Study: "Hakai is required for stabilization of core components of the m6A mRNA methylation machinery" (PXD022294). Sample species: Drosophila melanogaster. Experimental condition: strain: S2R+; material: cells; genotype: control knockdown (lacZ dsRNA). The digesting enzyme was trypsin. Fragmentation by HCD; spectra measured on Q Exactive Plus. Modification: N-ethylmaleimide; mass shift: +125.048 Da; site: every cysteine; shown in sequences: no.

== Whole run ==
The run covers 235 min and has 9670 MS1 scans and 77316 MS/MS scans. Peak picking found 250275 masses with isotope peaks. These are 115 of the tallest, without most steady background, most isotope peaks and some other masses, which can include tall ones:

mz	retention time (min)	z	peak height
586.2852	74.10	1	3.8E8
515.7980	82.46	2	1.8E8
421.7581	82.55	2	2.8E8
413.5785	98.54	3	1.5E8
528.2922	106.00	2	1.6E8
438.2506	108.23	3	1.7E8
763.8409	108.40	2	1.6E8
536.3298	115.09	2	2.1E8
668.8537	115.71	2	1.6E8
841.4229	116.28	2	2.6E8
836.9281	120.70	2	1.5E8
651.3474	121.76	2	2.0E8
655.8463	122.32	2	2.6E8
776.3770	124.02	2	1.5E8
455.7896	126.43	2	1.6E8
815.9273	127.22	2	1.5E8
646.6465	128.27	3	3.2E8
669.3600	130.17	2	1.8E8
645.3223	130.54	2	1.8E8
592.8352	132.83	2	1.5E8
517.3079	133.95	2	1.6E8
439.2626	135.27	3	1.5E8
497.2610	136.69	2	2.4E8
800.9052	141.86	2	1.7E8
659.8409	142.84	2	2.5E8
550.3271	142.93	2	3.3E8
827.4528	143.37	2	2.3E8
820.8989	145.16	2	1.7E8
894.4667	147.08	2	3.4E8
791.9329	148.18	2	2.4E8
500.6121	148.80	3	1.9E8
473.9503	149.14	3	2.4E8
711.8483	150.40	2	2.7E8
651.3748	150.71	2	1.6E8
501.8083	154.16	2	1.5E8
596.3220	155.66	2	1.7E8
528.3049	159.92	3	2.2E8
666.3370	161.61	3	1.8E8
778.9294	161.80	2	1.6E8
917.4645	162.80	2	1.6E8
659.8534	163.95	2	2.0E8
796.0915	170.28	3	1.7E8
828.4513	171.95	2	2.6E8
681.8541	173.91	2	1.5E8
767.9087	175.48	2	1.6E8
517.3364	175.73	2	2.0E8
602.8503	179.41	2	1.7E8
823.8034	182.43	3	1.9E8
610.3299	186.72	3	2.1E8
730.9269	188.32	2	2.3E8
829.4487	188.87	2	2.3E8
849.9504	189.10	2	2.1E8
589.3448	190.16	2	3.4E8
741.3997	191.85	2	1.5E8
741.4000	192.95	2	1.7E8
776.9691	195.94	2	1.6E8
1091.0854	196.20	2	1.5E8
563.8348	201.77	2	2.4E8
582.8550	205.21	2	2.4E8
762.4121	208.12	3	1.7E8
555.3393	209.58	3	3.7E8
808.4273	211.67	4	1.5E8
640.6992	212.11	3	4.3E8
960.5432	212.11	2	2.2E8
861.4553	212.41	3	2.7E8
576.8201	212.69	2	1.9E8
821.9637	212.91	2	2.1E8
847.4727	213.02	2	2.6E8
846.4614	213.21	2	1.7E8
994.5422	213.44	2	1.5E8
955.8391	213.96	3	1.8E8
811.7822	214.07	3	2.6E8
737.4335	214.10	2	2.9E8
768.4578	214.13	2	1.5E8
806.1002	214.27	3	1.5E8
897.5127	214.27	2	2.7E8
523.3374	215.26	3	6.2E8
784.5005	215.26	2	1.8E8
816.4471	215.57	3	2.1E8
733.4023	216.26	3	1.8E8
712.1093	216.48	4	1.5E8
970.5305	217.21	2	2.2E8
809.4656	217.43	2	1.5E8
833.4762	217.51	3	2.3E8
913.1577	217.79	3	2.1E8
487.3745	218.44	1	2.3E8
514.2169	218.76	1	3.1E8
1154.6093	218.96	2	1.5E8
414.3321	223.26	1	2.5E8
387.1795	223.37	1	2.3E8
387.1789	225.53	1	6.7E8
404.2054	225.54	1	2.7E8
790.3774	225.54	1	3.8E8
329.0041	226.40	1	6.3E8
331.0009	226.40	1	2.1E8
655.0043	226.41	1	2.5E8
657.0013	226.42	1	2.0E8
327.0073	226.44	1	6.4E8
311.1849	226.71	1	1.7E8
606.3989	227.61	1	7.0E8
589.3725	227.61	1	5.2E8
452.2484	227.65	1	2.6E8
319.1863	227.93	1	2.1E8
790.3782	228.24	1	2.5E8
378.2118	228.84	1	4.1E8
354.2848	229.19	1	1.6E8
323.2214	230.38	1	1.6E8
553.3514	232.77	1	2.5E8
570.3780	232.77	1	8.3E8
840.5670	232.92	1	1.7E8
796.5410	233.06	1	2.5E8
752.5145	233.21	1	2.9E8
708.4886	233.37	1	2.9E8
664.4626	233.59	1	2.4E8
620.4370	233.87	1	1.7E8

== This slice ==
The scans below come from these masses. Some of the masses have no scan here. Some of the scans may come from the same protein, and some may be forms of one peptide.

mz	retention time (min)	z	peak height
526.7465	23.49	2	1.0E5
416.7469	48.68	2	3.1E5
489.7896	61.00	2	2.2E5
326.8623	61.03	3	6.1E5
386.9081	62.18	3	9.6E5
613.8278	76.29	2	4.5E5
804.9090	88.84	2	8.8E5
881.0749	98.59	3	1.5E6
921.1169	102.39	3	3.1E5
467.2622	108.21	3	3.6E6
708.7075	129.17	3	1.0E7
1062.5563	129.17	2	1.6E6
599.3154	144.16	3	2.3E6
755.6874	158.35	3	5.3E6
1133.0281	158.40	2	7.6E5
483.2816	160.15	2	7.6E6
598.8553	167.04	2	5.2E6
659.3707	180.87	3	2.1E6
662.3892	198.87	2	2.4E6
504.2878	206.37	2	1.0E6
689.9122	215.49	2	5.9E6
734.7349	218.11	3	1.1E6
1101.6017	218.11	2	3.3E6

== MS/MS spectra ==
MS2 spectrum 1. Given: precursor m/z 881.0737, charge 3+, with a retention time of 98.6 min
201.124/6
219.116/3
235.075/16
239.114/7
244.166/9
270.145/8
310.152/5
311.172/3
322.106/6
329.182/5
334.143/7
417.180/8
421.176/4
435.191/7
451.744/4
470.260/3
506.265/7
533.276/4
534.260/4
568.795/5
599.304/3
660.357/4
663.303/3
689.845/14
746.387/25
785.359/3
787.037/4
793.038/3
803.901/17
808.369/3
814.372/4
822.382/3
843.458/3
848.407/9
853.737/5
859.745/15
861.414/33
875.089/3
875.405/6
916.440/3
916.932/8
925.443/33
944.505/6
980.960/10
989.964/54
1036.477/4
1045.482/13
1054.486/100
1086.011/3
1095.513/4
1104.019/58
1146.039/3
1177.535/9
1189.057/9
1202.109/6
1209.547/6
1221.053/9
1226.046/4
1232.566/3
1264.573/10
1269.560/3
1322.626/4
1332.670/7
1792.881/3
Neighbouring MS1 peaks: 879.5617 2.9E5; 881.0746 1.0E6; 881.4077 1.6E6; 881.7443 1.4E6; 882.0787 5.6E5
First choice: LSSM[Oxidation]VEEQDDIGNAAYGGQVETRR [firm, 99%]
Protein: Probable Rho GTPase-activating protein CG5521 (CG5521, Q9VB98)
Fragment assignments: 1054.486: y19++; 1104.019: y20++; 989.964: y18++; 925.443: y17++; 861.414: y16++; 746.387: y14++; 803.901: y15++; 235.075: int(SM[Oxidation]); 859.745: precursor-CH4SO+++; 689.845: y13++; 1045.482: y19-H2O++; 980.960: y18-H2O++; 1264.573: y23++; 1221.053: y22++; 1177.535: y21++; 1189.057: y22-CH4SO++; 417.180: b4-H2O; 916.932: y17-NH3++; 270.145: b3-H2O; 435.191: b4; 506.265: a5; 334.143: int(SM[Oxidation]V); 201.124: b2; 875.405: precursor-NH3+++; 322.106: int(SSM[Oxidation]); 568.795: y10++; 533.276: y9++; 534.260: b5; 1095.513: y20-NH3++; 421.176: int(SSM[Oxidation]V); 451.744: y8++; 814.372: y22+++; 916.440: y17-H2O++; 663.303: b6; 470.260: b5-CH4SO; 1232.566: y23-CH4SO++; 785.359: y21+++; 599.304: b6-CH4SO
Likely also present: LSQVSDSVTGQTVVDPK, charge 2, m/z 880.46; its peaks: 244.166: y2; 329.182: b3; 843.458: y8; 944.505: y9; 1332.670: y13

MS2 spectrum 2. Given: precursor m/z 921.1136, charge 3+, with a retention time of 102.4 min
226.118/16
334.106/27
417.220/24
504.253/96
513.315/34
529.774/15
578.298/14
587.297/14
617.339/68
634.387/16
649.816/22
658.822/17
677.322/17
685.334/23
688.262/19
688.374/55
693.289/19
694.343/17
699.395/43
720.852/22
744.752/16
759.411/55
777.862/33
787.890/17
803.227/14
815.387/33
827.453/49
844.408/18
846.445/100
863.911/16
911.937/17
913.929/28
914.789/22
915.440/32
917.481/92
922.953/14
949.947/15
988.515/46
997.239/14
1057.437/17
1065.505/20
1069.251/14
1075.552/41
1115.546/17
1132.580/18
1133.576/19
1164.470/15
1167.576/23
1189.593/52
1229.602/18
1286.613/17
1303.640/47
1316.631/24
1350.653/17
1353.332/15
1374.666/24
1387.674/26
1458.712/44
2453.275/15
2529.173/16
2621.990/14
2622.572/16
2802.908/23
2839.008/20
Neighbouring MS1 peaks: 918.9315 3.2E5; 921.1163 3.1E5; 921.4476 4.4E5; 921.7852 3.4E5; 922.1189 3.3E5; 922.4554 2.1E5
First choice: RIGSVWQGSGSNSAANGGSAASAAISQNR [firm, 99%]
Protein: Probable Rho GTPase-activating protein CG5521 (CG5521, Q9VB98)
Fragment assignments: 846.445: y8; 504.253: y4; 917.481: y9; 617.339: y5; 759.411: y7; 688.374: y6; 1189.593: y13; 827.453: b7; 1303.640: y14; 988.515: y10; 1458.712: b15; 699.395: b6; 1075.552: y11; 513.315: b5; 815.387: b17++; 915.440: precursor-NH3+++; 913.929: b20-H2O++; 1387.674: b14; 417.220: y3; 1316.631: b13; 1374.666: y15; 685.334: b14-H2O++; 649.816: b13-H2O++; 720.852: b15-H2O++; 1133.576: y12 M+1; 1132.580: y12; 1229.602: b12; 1286.613: y14-NH3; 658.822: b13++; 694.343: b14++; 949.947: b21-NH3++

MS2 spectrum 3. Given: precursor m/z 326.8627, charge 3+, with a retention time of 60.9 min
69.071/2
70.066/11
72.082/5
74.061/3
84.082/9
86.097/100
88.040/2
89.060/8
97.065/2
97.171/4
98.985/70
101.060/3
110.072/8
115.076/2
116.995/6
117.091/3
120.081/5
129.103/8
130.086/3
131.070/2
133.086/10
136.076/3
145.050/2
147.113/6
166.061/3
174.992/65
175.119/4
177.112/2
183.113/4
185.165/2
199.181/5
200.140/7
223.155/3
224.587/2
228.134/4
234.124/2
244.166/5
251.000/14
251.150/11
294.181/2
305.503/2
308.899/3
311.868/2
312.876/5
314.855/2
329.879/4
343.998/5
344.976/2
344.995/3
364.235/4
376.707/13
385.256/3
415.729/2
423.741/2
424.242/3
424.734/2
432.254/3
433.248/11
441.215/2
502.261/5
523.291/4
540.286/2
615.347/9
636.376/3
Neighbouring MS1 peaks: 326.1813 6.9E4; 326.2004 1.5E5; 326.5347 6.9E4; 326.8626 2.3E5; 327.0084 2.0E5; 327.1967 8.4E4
First choice: LLHLGNSPK [firm, 99%]
Protein: Probable Rho GTPase-activating protein CG5521 (CG5521, Q9VB98)
Fragment assignments: 86.097: L/I immonium; 376.707: y7++; 70.066: P immonium; 433.248: y8++; 615.347: y6; 84.082: K-NH3 immonium; 129.103: y1-H2O; 110.072: H immonium; 147.113: y1; 502.261: y5; 199.181: a2; 244.166: y2; 364.235: b3; 130.086: y1-NH3; 424.242: y8-H2O++; 74.061: y1++; 424.734: y8-NH3++

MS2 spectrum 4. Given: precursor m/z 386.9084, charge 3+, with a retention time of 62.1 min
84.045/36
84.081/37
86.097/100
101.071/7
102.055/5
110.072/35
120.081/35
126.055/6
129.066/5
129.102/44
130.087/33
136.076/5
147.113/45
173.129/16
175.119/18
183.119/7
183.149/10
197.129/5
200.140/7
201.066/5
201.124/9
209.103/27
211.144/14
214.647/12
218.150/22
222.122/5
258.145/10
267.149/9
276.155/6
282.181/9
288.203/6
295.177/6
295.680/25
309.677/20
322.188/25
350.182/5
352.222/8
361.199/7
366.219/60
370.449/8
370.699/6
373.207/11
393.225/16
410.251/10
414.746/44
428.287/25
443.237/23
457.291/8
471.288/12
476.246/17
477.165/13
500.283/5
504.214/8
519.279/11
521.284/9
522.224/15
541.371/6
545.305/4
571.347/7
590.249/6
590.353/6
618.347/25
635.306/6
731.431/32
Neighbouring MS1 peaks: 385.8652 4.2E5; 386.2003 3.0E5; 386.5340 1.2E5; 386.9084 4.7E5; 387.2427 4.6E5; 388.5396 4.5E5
First choice: HRPAGVLPLAK [firm, 99%]
Protein: Probable Rho GTPase-activating protein CG5521 (CG5521, Q9VB98)
Fragment assignments: 86.097: L/I immonium; 366.219: b7++; 147.113: y1; 129.102: y1-H2O; 414.746: b8++; 84.081: K-NH3 immonium; 110.072: H immonium; 130.087: y1-NH3; 731.431: b7; 618.347: b6; 428.287: y4; 218.150: y2; 309.677: b6++; 211.144: int(LP); 471.288: b9++; 214.647: y4++; 373.207: b3-H2O; 519.279: b5; 183.149: int(LP-CO); 201.124: y2-NH3; 282.181: int(PLA); 200.140: y2-H2O; 101.071: int(AG-CO); 590.353: a6; 541.371: y5; 276.155: b2-H2O; 129.066: int(AG)

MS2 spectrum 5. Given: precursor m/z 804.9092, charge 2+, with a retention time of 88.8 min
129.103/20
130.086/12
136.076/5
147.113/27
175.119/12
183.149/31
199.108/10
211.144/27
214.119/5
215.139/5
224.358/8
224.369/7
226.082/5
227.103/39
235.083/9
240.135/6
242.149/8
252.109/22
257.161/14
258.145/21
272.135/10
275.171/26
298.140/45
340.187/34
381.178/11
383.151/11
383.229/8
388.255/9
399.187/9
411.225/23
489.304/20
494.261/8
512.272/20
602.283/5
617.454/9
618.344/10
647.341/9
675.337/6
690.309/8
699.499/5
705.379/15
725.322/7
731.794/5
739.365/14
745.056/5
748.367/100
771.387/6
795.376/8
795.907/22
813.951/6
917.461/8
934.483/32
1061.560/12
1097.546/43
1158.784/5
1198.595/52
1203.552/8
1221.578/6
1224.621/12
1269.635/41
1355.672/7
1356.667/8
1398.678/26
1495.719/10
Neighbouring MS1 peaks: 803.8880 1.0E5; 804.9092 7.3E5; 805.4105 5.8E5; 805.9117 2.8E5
First choice: LPEATYQTSETIQK [firm, 99%]
Protein: Probable Rho GTPase-activating protein CG5521 (CG5521, Q9VB98)
Fragment assignments: 748.367: y13++; 1198.595: y10; 298.140: int(PEA); 1097.546: y9; 1269.635: y11; 227.103: int(PE); 340.187: b3; 934.483: y8; 183.149: a2; 211.144: b2; 147.113: y1; 1398.678: y12; 275.171: y2; 411.225: b4; 795.907: precursor-H2O++; 258.145: y2-NH3; 129.103: y1-H2O; 512.272: b5; 489.304: y4; 705.379: y6; 257.161: y2-H2O; 739.365: y13-H2O++; 130.086: y1-NH3; 618.344: y5; 1495.719: y13; 199.108: int(PE-CO); 647.341: a6; 399.187: int(PEAT); 388.255: y3; 383.229: a4; 494.261: b5-H2O; 1203.552: b11-H2O; 917.461: y8-NH3; 242.149: int(IQ); 690.309: int(PEATYQ); 675.337: b6; 136.076: Y immonium; 215.139: int(TI)

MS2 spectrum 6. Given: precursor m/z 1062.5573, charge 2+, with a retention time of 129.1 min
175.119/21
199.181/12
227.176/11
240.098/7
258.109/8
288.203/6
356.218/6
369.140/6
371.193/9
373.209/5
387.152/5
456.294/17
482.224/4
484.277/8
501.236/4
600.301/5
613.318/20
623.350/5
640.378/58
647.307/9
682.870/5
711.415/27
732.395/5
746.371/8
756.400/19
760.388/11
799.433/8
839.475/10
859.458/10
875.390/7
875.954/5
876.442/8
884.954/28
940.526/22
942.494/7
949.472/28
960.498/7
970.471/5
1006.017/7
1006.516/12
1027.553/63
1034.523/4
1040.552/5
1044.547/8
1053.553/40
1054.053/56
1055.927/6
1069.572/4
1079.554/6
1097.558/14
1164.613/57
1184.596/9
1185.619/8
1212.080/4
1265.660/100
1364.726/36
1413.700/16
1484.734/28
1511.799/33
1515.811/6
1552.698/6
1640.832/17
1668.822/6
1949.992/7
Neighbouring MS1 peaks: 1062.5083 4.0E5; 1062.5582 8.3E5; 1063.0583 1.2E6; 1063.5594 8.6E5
First choice: LLEQEFVTHSTQAPSPALR [firm, 99%]
Protein: Probable Rho GTPase-activating protein CG5521 (CG5521, Q9VB98)
Fragment assignments: 1265.660: y12; 1027.553: y10; 640.378: y6; 1164.613: y11; 1054.053: precursor-NH3++; 1053.553: precursor-H2O++; 1364.726: y13; 1511.799: y14; 949.472: y17++; 884.954: y16++; 1484.734: b13; 711.415: y7; 940.526: y9; 175.119: y1; 613.318: b5; 756.400: y14++; 456.294: y4; 1640.832: y15; 1413.700: b12; 1097.558: b9; 199.181: a2; 1006.516: y18++ M+1; 227.176: b2; 760.388: b6; 859.458: b7; 839.475: y8; 1184.596: b10; 371.193: int(LEQ); 876.442: y16-NH3++; 258.109: int(EQ); 484.277: b4; 1006.017: y18++; 1949.992: b18; 240.098: int(EQ-H2O); 942.494: b8-H2O; 960.498: b8; 1079.554: b9-H2O; 369.140: int(EQE-H2O); 356.218: b3; 288.203: y2; 1668.822: b15; 623.350: y6-NH3; 682.870: y13++; 387.152: int(EQE); 732.395: a6; 875.954: y16-H2O++; 1069.572: a9

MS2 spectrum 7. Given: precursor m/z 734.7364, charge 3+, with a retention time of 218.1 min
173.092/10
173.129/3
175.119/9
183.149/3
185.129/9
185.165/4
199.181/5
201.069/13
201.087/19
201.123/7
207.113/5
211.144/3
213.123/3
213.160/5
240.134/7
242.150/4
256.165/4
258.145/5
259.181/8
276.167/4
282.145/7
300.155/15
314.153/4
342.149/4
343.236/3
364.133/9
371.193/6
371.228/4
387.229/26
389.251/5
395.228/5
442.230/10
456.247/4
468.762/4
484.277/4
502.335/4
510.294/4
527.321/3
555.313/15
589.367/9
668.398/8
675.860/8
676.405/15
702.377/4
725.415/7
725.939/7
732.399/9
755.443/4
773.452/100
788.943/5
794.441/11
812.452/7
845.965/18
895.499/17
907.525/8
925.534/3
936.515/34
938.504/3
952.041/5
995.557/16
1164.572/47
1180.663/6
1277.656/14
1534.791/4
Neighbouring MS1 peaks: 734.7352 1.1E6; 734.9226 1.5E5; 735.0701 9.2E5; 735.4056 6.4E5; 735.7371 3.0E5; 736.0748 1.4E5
First choice: AEVAALLGSLLCYPSSLLTR [firm, 99%]
Protein: Probable Rho GTPase-activating protein CG5521 (CG5521, Q9VB98)
Fragment assignments: 773.452: y7; 1164.572: y9; 936.515: y8; 387.229: y7++; 201.087: b2; 676.405: y6; 300.155: b3; 555.313: b6; 1277.656: y10; 794.441: b9-H2O; 173.092: a2; 442.230: b5; 185.129: int(AL); 175.119: y1; 589.367: y5; 907.525: b10-H2O; 668.398: b7; 282.145: b3-H2O; 812.452: b9; 725.415: b8; 201.123: int(SL); 240.134: int(LGS-H2O); 371.193: b4; 258.145: int(LGS); 389.251: y3; 342.149: int(LC); 1534.791: y13; 371.228: int(LLGS); 314.153: int(LC-CO); 276.167: y2; 755.443: y7-H2O; 242.150: int(VAA); 502.335: y4; 256.165: int(AAL); 468.762: y8++; 527.321: a6; 925.534: b10; 173.129: int(SL-CO)

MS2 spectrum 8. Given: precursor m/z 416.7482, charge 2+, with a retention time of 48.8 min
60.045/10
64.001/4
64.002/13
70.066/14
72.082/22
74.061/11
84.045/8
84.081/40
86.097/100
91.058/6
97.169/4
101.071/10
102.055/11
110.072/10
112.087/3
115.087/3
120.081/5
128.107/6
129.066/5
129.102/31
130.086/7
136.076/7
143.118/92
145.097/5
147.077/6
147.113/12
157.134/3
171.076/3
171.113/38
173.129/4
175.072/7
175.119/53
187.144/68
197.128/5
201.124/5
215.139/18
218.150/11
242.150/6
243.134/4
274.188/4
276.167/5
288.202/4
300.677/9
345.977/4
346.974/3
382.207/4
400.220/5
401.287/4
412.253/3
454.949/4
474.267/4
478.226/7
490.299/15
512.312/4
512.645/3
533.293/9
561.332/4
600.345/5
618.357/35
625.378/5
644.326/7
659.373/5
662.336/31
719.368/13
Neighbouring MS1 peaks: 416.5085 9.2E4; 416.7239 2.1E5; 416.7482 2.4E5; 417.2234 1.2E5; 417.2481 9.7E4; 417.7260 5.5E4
First choice: TIQTLTR [good, 85%]
Protein: Probable Rho GTPase-activating protein CG5521 (CG5521, Q9VB98)
Fragment assignments: 86.097: L/I immonium; 187.144: a2; 175.119: y1; 618.357: y5; 215.139: b2; 490.299: y4; 74.061: a1; 101.071: Q immonium; 300.677: y5-H2O++; 84.045: Q-NH3 immonium; 600.345: y5-H2O; 276.167: y2; 197.128: b2-H2O; 112.087: R-NH3 immonium

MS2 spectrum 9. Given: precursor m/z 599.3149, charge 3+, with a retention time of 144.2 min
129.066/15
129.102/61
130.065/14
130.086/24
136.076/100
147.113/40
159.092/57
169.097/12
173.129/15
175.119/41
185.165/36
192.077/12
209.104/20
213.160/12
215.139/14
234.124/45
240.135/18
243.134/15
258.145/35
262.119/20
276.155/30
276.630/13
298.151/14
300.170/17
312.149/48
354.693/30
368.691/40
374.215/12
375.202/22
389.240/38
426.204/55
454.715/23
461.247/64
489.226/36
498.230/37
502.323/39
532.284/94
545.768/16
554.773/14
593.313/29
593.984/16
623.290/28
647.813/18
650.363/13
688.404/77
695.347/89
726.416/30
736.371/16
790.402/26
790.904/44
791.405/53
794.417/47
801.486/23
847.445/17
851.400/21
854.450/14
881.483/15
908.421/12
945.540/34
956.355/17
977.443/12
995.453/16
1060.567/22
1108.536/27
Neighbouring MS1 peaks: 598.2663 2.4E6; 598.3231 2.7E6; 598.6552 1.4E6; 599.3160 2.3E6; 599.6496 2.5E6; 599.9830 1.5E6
First choice: AHREELDGSLWLLEK [firm, 99%]
Protein: Probable Rho GTPase-activating protein CG5521 (CG5521, Q9VB98)
Fragment assignments: 695.347: b12-H2O++; 688.404: y5; 129.102: y1-H2O; 159.092: W immonium; 426.204: b7++; 312.149: b5++; 794.417: y13++; 368.691: b6++; 147.113: y1; 502.323: y4; 389.240: y3; 498.230: b9++; 489.226: b9-H2O++; 258.145: y2-H2O; 945.540: y8; 276.155: y2; 593.313: precursor-H2O+++; 623.290: b5; 1108.536: b10; 130.086: y1-NH3; 454.715: b8++; 801.486: y6; 1060.567: y9; 851.400: b7; 209.104: b2; 647.813: b11++; 300.170: int(LW); 736.371: b6; 545.768: b10-H2O++; 995.453: b9; 243.134: int(EL); 554.773: b10++; 215.139: int(EL-CO); 908.421: b8; 977.443: b9-H2O

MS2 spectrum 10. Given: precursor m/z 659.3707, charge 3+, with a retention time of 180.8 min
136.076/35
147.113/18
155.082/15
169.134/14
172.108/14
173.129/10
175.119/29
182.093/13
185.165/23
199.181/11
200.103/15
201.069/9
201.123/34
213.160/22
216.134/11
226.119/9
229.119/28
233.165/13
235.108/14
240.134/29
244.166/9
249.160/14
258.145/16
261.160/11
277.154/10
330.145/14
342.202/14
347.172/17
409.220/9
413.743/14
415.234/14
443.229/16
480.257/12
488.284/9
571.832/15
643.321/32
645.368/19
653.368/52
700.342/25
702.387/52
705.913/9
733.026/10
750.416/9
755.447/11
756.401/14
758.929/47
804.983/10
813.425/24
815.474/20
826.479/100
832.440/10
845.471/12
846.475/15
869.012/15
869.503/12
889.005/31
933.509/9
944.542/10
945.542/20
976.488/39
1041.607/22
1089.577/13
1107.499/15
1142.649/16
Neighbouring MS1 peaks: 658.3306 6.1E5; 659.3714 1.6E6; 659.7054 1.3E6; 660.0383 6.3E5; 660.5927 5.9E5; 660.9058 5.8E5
First choice: QAFLLNFTSKPQIEAIR [firm, 99%]
Protein: Probable Rho GTPase-activating protein CG5521 (CG5521, Q9VB98)
Fragment assignments: 826.479: y7; 653.368: precursor-H2O+++; 702.387: y12++; 758.929: y13++; 889.005: y15++; 175.119: y1; 1041.607: y9; 815.474: y14++; 645.368: y11++; 347.172: b3; 443.229: b4-NH3; 1142.649: y10; 200.103: b2; 571.832: y10++; 172.108: a2; 413.743: y7++; 330.145: b3-NH3; 233.165: int(FL-CO); 182.093: b2-H2O; 216.134: int(SK); 261.160: int(FL); 488.284: y4; 226.119: int(PQ); 750.416: y13-NH3++

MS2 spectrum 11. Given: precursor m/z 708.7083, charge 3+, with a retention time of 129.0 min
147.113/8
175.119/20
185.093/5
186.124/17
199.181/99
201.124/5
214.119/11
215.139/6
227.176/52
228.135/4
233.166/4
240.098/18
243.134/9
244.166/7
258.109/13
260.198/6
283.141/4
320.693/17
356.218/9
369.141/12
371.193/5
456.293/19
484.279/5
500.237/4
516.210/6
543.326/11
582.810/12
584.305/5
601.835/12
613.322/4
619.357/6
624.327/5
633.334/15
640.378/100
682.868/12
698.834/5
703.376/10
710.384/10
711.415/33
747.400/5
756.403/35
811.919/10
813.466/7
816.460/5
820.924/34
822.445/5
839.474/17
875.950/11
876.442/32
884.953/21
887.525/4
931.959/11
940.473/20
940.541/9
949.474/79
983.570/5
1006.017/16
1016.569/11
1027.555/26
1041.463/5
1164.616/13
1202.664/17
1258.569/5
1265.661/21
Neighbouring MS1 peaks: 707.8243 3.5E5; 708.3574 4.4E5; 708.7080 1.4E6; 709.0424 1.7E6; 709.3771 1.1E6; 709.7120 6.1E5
Same neutral mass as scan 6, in a different charge state and at about the same time. The peaks in common include that scan's y10, y11, y12, y13++, y14++, y16++, y17++ and y18++.
First choice: LLEQEFVTHSTQAPSPALR [firm, 99%]
Protein: Probable Rho GTPase-activating protein CG5521 (CG5521, Q9VB98)
Fragment assignments: 640.378: y6; 199.181: a2; 949.474: y17++; 227.176: b2; 756.403: y14++; 820.924: y15++; 711.415: y7; 876.442: y16-NH3++; 1027.555: y10; 1265.661: y12; 884.953: y16++; 940.473: y17-H2O++; 175.119: y1; 456.293: y4; 240.098: int(EQ-H2O); 839.474: y8; 320.693: y6++; 1006.017: y18++; 633.334: y12++; 1164.616: y11; 258.109: int(EQ); 582.810: y11++; 682.868: y13++; 875.950: y16-H2O++; 543.326: y5; 811.919: y15-H2O++; 356.218: b3; 243.134: int(LE); 215.139: int(LE-CO); 201.124: int(VT); 624.327: y12-H2O++; 185.093: int(PS); 747.400: y14-H2O++; 371.193: int(LEQ); 484.279: b4; 822.445: y8-NH3; 613.322: b5; 500.237: int(LEQE)

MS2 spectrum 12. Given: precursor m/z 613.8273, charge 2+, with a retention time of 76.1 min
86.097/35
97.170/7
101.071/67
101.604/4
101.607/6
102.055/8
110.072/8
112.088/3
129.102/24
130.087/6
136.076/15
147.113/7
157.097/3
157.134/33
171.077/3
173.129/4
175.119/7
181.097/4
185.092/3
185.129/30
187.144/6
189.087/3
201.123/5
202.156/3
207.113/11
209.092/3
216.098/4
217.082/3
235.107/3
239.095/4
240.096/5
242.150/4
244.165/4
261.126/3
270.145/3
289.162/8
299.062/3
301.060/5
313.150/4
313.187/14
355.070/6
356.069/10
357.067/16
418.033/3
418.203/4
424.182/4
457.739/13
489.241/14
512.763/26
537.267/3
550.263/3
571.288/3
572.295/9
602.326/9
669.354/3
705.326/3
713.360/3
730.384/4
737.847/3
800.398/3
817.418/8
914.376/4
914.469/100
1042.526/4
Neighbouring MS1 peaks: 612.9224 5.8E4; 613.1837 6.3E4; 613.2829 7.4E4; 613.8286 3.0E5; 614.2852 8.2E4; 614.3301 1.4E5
First choice: ALQPSQLAENR [firm, 99%]
Protein: Probable Rho GTPase-activating protein CG5521 (CG5521, Q9VB98)
Fragment assignments: 914.469: y8; 101.071: Q immonium; 86.097: L/I immonium; 157.134: a2; 185.129: b2; 512.763: y9-H2O++; 489.241: y4; 313.187: b3; 457.739: y8++; 602.326: y5; 817.418: y7; 289.162: y2; 102.055: E immonium; 175.119: y1; 418.203: y3; 242.150: int(LQ); 313.150: int(QPS); 1042.526: y9; 730.384: y6; 216.098: int(SQ); 157.097: int(PS-CO); 112.088: R-NH3 immonium; 185.092: int(PS); 713.360: y6-NH3

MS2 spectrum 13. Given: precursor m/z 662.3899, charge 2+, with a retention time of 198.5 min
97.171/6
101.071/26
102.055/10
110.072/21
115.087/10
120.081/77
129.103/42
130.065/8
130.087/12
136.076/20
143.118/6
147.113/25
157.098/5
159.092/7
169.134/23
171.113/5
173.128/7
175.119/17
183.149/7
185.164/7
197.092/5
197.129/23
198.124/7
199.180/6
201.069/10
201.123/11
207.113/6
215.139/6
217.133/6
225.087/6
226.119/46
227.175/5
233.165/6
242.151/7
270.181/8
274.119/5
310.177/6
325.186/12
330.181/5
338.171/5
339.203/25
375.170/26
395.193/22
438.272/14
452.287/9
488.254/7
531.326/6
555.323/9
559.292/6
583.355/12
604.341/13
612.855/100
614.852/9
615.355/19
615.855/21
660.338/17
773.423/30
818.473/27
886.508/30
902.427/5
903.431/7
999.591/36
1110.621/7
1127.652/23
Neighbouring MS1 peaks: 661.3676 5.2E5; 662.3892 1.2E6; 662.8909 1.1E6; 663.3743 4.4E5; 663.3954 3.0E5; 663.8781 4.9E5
First choice: VPQLIITAICK [firm, 99%]
Protein: Probable Rho GTPase-activating protein CG5521 (CG5521, Q9VB98)
Fragment assignments: 612.855: y10++; 226.119: int(PQ); 129.103: y1-H2O; 999.591: y8; 886.508: y7; 773.423: y6; 101.071: Q immonium; 375.170: y2; 339.203: int(PQL); 147.113: y1; 197.129: b2; 169.134: a2; 1127.652: y9; 660.338: y5; 438.272: b4; 604.341: y10-NH3++; 130.087: y1-NH3; 325.186: b3; 555.323: y9-H2O++; 452.287: int(PQLI); 488.254: y3; 1110.621: y9-NH3; 198.124: int(PQ-CO); 242.151: int(QL); 215.139: int(IT); 559.292: y4; 199.180: int(LI-CO); 227.175: int(LI)

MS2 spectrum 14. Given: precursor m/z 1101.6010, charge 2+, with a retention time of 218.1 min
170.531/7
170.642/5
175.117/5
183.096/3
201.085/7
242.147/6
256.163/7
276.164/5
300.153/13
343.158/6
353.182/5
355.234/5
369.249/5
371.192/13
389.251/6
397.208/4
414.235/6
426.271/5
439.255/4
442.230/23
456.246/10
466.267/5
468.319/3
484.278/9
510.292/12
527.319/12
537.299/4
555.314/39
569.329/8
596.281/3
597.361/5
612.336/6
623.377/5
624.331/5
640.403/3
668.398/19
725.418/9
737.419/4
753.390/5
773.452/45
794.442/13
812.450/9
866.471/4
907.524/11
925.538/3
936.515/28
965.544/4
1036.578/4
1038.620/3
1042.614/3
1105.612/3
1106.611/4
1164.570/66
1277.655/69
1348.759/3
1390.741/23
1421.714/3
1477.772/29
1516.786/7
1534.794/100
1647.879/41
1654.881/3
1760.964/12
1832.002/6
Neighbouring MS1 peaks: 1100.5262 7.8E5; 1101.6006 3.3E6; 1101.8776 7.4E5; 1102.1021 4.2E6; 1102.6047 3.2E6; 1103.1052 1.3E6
Same neutral mass as scan 7, in a different charge state and at about the same time. Recurring here: scan 7's y1, y2, y3, y7, y8, y9, y10 and y13.
First choice: AEVAALLGSLLCYPSSLLTR [good, 90%]
Protein: Probable Rho GTPase-activating protein CG5521 (CG5521, Q9VB98)
Fragment assignments: 1534.794: y13; 1277.655: y10; 1164.570: y9; 773.452: y7; 1647.879: y14; 555.314: b6; 1477.772: y12; 936.515: y8; 442.230: b5; 1390.741: y11; 668.398: b7; 794.442: b9-H2O; 300.153: b3; 371.192: b4; 1760.964: y15; 527.319: a6; 907.524: b10-H2O; 725.418: b8; 812.450: b9; 201.085: b2; 1516.786: y13-H2O; 389.251: y3; 1832.002: y16; 414.235: a5; 355.234: int(VAAL); 175.117: y1; 276.164: y2; 369.249: int(AALL); 353.182: b4-H2O; 537.299: b6-H2O; 640.403: a7; 925.538: b10; 1038.620: b11

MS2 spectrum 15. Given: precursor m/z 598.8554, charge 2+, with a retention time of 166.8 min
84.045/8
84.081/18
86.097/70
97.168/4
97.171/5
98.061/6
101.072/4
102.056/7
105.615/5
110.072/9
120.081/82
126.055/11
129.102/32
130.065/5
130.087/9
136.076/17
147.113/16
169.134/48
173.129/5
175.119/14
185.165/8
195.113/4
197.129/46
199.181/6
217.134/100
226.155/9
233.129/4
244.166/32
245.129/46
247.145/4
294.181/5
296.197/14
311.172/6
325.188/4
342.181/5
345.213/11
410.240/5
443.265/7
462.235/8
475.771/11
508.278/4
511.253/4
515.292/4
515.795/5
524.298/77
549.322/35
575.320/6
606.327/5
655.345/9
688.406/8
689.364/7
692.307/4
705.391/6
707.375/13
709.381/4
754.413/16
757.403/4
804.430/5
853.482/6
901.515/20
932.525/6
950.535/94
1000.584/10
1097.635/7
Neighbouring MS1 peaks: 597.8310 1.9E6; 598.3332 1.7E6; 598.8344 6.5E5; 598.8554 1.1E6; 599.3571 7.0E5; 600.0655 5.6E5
First choice: VPVNVLLWEK [firm, 99%]
Protein: Probable Rho GTPase-activating protein CG5521 (CG5521, Q9VB98)
Fragment assignments: 86.097: L/I immonium; 169.134: a2; 197.129: b2; 549.322: y9++; 129.102: y1-H2O; 901.515: y7; 84.081: K-NH3 immonium; 147.113: y1; 296.197: b3; 1000.584: y8; 130.087: y1-NH3; 688.406: y5; 462.235: y3; 84.045: E-H2O immonium; 102.056: E immonium; 1097.635: y9; 311.172: int(PVN); 575.320: y4; 410.240: b4
Likely also present: FPPVVFYTPK, charge 2, m/z 597.83; its peaks: 244.166: y2; 245.129: b2; 342.181: b3; 345.213: y3; 508.278: y4; 655.345: y5; 754.413: y6; 853.482: y7; 950.535: y8

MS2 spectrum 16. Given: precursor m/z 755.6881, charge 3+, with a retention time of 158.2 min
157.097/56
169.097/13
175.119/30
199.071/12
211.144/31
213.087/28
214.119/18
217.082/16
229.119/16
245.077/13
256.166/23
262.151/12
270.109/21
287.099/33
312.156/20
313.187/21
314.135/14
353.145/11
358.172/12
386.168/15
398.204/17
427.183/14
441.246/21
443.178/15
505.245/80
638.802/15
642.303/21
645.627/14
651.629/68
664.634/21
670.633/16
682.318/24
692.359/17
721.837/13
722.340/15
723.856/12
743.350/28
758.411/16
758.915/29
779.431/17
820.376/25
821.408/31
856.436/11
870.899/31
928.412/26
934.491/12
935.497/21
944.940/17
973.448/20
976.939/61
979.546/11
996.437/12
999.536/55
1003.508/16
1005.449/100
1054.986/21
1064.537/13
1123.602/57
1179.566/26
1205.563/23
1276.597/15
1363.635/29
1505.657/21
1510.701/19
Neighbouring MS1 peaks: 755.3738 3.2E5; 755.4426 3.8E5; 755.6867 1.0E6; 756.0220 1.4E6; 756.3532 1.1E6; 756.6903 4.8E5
First choice: GVVGPDTEFSASDFLTHPNM[Oxidation]K [firm, 99%]
Protein: Probable Rho GTPase-activating protein CG5521 (CG5521, Q9VB98)
Fragment assignments: 1005.449: y18++; 505.245: y4; 976.939: y17++; 157.097: b2; 870.899: y15++; 1363.635: y12; 213.087: int(PD); 743.350: y6; 928.412: y16++; 820.376: y14++; 682.318: y12++; 1205.563: y10; 256.166: b3; 642.303: y5; 313.187: b4; 270.109: int(GPD); 1054.986: y19++; 441.246: y4-CH4SO; 973.448: y18-CH4SO++; 1510.701: y13; 944.940: y17-CH4SO++; 1003.508: y8; 670.633: y18+++; 217.082: int(DT); 1276.597: y11; 443.178: int(PDTE); 638.802: y11++; 314.135: int(PDT); 996.437: y18-H2O++; 199.071: int(DT-H2O); 856.436: y7

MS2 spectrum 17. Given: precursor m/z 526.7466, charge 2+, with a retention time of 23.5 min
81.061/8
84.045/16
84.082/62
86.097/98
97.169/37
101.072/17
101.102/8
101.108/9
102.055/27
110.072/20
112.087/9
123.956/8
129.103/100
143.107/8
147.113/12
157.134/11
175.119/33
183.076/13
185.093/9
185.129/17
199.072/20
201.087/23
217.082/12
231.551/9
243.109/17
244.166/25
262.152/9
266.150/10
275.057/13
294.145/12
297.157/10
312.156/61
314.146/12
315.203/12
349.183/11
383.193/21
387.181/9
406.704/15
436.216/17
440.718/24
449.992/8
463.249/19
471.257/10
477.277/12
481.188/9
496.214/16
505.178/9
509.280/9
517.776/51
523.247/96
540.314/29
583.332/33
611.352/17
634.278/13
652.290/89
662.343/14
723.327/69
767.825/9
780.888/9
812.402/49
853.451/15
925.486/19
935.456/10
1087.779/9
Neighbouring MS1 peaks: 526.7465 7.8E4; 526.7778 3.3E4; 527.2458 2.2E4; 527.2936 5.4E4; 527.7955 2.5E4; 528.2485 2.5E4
First choice: ESLAESSSSR [firm, 99%]
Protein: Probable Rho GTPase-activating protein CG5521 (CG5521, Q9VB98)
Fragment assignments: 86.097: L/I immonium; 523.247: y5; 652.290: y6; 723.327: y7; 312.156: b3-H2O; 175.119: y1; 102.055: a1; 383.193: b4-H2O; 199.072: b2-H2O; 436.216: y4; 84.045: E-H2O immonium; 634.278: y6-H2O; 217.082: b2; 349.183: y3; 112.087: R-NH3 immonium; 262.152: y2

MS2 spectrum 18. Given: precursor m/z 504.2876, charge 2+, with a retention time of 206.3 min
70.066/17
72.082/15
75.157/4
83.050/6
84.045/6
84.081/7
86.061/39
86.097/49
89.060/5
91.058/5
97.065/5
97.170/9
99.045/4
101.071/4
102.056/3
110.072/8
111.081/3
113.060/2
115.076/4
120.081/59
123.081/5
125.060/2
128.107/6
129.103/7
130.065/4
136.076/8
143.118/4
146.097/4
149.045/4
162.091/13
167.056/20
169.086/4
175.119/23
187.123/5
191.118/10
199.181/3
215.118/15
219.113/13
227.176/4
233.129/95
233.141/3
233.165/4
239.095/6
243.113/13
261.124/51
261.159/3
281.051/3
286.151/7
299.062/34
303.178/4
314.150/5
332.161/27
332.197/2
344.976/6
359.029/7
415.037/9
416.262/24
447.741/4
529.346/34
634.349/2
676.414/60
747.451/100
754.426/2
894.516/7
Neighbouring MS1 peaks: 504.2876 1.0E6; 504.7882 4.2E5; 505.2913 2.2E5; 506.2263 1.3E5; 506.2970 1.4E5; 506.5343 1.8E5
First choice: [Acetyl]-AFAFLLQR [fair, 75%]
Protein: Probable Rho GTPase-activating protein CG5521 (CG5521, Q9VB98), if the peptide is right
Fragment assignments: 747.451: y6; 233.129: a2; 676.414: y5; 120.081: F immonium; 261.124: b2; 86.097: L/I immonium; 86.061: a1; 529.346: y4; 332.161: b3; 416.262: y3; 175.119: y1; 219.113: int(FA); 243.113: b2-H2O; 191.118: int(FA-CO); 894.516: y7; 286.151: y2-NH3; 84.045: Q-NH3 immonium; 314.150: b3-H2O; 303.178: y2; 101.071: Q immonium; 227.176: int(LL); 233.165: int(FL-CO); 261.159: int(FL); 199.181: int(LL-CO); 332.197: int(AFL)

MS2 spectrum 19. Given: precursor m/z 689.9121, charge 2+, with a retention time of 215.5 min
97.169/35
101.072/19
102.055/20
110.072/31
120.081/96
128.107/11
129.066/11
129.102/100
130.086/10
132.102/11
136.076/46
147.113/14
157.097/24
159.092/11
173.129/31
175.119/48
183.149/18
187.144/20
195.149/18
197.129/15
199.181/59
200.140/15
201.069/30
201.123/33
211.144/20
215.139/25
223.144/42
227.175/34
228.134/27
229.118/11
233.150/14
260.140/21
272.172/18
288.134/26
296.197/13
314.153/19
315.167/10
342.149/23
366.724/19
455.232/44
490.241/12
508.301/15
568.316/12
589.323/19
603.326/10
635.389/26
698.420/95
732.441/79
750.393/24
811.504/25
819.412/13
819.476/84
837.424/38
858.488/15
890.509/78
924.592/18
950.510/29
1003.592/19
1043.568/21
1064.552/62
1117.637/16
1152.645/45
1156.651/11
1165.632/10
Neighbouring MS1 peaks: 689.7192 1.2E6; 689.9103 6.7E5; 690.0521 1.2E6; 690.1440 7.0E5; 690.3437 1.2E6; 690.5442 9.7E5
First choice: ILCLLPELLAR [fair, 80%]
Protein: Probable Rho GTPase-activating protein CG5521 (CG5521, Q9VB98), if the peptide is right
Fragment assignments: 698.420: y6; 199.181: a2; 175.119: y1; 1152.645: y9; 455.232: b3; 227.175: b2; 811.504: y7; 102.055: E immonium; 924.592: y8; 568.316: b4

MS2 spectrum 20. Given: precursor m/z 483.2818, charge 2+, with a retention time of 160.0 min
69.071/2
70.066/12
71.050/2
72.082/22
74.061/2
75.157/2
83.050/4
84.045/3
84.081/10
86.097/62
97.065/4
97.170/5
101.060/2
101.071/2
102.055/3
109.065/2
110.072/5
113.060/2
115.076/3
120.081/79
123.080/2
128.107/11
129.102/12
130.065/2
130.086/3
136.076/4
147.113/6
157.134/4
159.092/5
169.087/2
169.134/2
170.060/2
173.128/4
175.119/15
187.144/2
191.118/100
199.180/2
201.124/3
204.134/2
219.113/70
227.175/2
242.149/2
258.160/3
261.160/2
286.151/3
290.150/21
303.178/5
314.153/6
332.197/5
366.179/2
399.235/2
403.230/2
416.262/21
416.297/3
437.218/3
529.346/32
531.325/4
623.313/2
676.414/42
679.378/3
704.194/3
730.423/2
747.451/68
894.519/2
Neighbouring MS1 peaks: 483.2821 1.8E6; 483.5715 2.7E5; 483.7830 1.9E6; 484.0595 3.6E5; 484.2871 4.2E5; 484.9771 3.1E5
First choice: AFAFLLQR [firm, 99%]
Protein: Probable Rho GTPase-activating protein CG5521 (CG5521, Q9VB98)
Fragment assignments: 191.118: a2; 120.081: F immonium; 219.113: b2; 747.451: y6; 86.097: L/I immonium; 676.414: y5; 529.346: y4; 416.262: y3; 290.150: b3; 175.119: y1; 303.178: y2; 332.197: int(AFL); 84.045: Q-NH3 immonium; 286.151: y2-NH3; 437.218: b4; 894.519: y7; 730.423: y6-NH3; 242.149: int(LQ); 399.235: y3-NH3; 261.160: int(FL); 366.179: int(FAF); 199.180: int(LL-CO); 101.071: Q immonium; 227.175: int(LL)

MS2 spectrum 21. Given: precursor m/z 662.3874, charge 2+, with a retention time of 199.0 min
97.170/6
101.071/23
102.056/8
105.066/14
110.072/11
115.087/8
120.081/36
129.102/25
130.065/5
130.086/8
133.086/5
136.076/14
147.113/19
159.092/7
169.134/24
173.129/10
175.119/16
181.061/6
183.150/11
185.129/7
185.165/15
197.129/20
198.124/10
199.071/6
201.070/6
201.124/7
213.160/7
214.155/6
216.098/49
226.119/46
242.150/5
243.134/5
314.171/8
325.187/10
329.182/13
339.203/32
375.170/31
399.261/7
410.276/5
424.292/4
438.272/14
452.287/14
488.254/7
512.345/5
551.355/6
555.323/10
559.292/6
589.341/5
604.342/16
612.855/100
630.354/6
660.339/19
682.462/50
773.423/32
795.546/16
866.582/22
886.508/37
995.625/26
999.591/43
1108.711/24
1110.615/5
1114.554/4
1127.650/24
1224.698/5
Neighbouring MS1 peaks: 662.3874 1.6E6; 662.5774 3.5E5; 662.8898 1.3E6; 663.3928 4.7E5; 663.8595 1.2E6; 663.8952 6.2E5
The same precursor as scan 13 and at about the same time. Recurring here: that scan's y3, y4, y5, y6, y7, y8, y9 and y10++.
First choice: VPQLIITAICK [firm, 99%]
Protein: Probable Rho GTPase-activating protein CG5521 (CG5521, Q9VB98)
Fragment assignments: 612.855: y10++; 226.119: int(PQ); 999.591: y8; 886.508: y7; 773.423: y6; 339.203: int(PQL); 375.170: y2; 129.102: y1-H2O; 1127.650: y9; 169.134: a2; 101.071: Q immonium; 197.129: b2; 147.113: y1; 660.339: y5; 604.342: y10-NH3++; 452.287: int(PQLI); 438.272: b4; 325.187: b3; 198.124: int(PQ-CO); 555.323: y9-H2O++; 130.086: y1-NH3; 399.261: int(IITA); 185.129: int(AI); 488.254: y3; 551.355: b5; 559.292: y4; 214.155: int(QL-CO); 242.150: int(QL); 1110.615: y9-NH3; 1224.698: y10; 410.276: a4
Likely also present: SQLEALPILALR, charge 2, m/z 662.40; its peaks: 175.119: y1; 216.098: b2; 329.182: b3; 682.462: y6; 795.546: y7; 866.582: y8; 995.625: y9; 1108.711: y10

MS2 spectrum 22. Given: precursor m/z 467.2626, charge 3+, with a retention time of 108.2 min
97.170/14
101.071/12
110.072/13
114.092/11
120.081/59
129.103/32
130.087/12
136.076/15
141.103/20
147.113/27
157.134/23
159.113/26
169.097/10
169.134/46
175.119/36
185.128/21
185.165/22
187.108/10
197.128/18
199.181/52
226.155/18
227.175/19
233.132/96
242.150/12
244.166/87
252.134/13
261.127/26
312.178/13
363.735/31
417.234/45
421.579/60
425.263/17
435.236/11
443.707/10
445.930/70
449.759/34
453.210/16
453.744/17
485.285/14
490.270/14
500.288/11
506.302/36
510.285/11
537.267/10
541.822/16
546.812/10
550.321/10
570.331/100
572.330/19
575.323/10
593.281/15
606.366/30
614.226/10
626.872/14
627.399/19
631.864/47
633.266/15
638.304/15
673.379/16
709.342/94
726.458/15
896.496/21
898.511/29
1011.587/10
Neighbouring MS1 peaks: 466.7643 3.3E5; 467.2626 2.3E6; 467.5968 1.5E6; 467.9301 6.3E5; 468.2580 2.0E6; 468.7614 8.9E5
First choice: M[Oxidation]LGALGDVNRIPK [firm, 99%]
Protein: Probable Rho GTPase-activating protein CG5521 (CG5521, Q9VB98)
Fragment assignments: 570.331: y11++; 233.132: a2; 244.166: y2; 445.930: precursor-CH4SO+++; 506.302: y9++; 449.759: y8++; 129.103: y1-H2O; 363.735: y6++; 898.511: y8; 147.113: y1; 261.127: b2; 627.399: y5; 226.155: y2-H2O; 197.128: b2-CH4SO; 541.822: y10++; 726.458: y6; 626.872: y12++; 130.087: y1-NH3; 242.150: int(LGA); 1011.587: y9

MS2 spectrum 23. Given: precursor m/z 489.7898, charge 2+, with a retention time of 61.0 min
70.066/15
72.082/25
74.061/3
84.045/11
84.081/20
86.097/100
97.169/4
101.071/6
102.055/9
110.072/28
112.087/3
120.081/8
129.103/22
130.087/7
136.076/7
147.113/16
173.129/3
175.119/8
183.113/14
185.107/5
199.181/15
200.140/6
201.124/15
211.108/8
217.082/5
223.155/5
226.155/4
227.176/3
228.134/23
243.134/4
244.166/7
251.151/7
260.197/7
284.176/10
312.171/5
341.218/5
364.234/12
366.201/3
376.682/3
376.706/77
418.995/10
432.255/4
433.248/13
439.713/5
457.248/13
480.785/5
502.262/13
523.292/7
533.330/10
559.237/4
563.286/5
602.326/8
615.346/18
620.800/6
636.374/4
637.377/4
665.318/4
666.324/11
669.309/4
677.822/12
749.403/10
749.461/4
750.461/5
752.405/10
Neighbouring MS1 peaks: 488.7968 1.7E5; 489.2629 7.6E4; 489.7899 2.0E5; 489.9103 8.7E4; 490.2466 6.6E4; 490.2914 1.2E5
The same neutral mass as scan 3, at another charge and at about the same time. The peaks in common include that scan's b3, y1, y2, y5, y6, y7++ and y8++.
First choice: LLHLGNSPK [firm, 99%]
Protein: Probable Rho GTPase-activating protein CG5521 (CG5521, Q9VB98)
Fragment assignments: 86.097: L/I immonium; 376.706: y7++; 110.072: H immonium; 129.103: y1-H2O; 84.081: K-NH3 immonium; 615.346: y6; 147.113: y1; 70.066: P immonium; 199.181: a2; 433.248: y8++; 502.262: y5; 364.234: b3; 752.405: y7; 251.151: int(LH); 130.087: y1-NH3; 244.166: y2; 480.785: precursor-H2O++; 223.155: int(LH-CO); 226.155: y2-H2O; 227.176: b2

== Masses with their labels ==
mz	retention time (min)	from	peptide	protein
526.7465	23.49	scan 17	ESLAESSSSR	CG5521
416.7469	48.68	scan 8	TIQTLTR	CG5521
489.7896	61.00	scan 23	LLHLGNSPK	CG5521
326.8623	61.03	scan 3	LLHLGNSPK	CG5521
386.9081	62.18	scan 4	HRPAGVLPLAK	CG5521
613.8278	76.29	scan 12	ALQPSQLAENR	CG5521
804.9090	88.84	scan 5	LPEATYQTSETIQK	CG5521
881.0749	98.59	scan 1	LSSM[Oxidation]VEEQDDIGNAAYGGQVETRR	CG5521
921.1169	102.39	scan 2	RIGSVWQGSGSNSAANGGSAASAAISQNR	CG5521
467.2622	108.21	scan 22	M[Oxidation]LGALGDVNRIPK	CG5521
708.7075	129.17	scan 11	LLEQEFVTHSTQAPSPALR	CG5521
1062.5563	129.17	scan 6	LLEQEFVTHSTQAPSPALR	CG5521
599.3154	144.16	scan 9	AHREELDGSLWLLEK	CG5521
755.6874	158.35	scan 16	GVVGPDTEFSASDFLTHPNM[Oxidation]K	CG5521
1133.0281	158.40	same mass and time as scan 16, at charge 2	GVVGPDTEFSASDFLTHPNM[Oxidation]K	CG5521
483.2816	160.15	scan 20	AFAFLLQR	CG5521
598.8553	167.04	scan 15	VPVNVLLWEK	CG5521
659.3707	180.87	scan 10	QAFLLNFTSKPQIEAIR	CG5521
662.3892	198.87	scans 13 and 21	VPQLIITAICK	CG5521
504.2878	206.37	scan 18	[Acetyl]-AFAFLLQR (uncertain)	CG5521, if the peptide is right
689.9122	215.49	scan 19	ILCLLPELLAR (uncertain)	CG5521, if the peptide is right
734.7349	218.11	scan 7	AEVAALLGSLLCYPSSLLTR	CG5521
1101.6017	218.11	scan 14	AEVAALLGSLLCYPSSLLTR	CG5521

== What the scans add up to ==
- Scans 1, 2, 3, 4, 5, 6, 7, 8, 9, 10, 11, 12, 13, 14, 15, 16, 17, 20, 21, 22 and 23: 17 peptides of Probable Rho GTPase-activating protein CG5521 (CG5521, Q9VB98). These scans cover residues 76-90, 115-123, 164-184, 255-262, 368-384, 568-577, 598-604, 633-661, 664-673, 743-753, 862-874, 1026-1045, 1178-1188, 1280-1293, 1325-1348, 1460-1470 and 1526-1544 of its 1958 residues. Scans 18 and 19 may belong here too.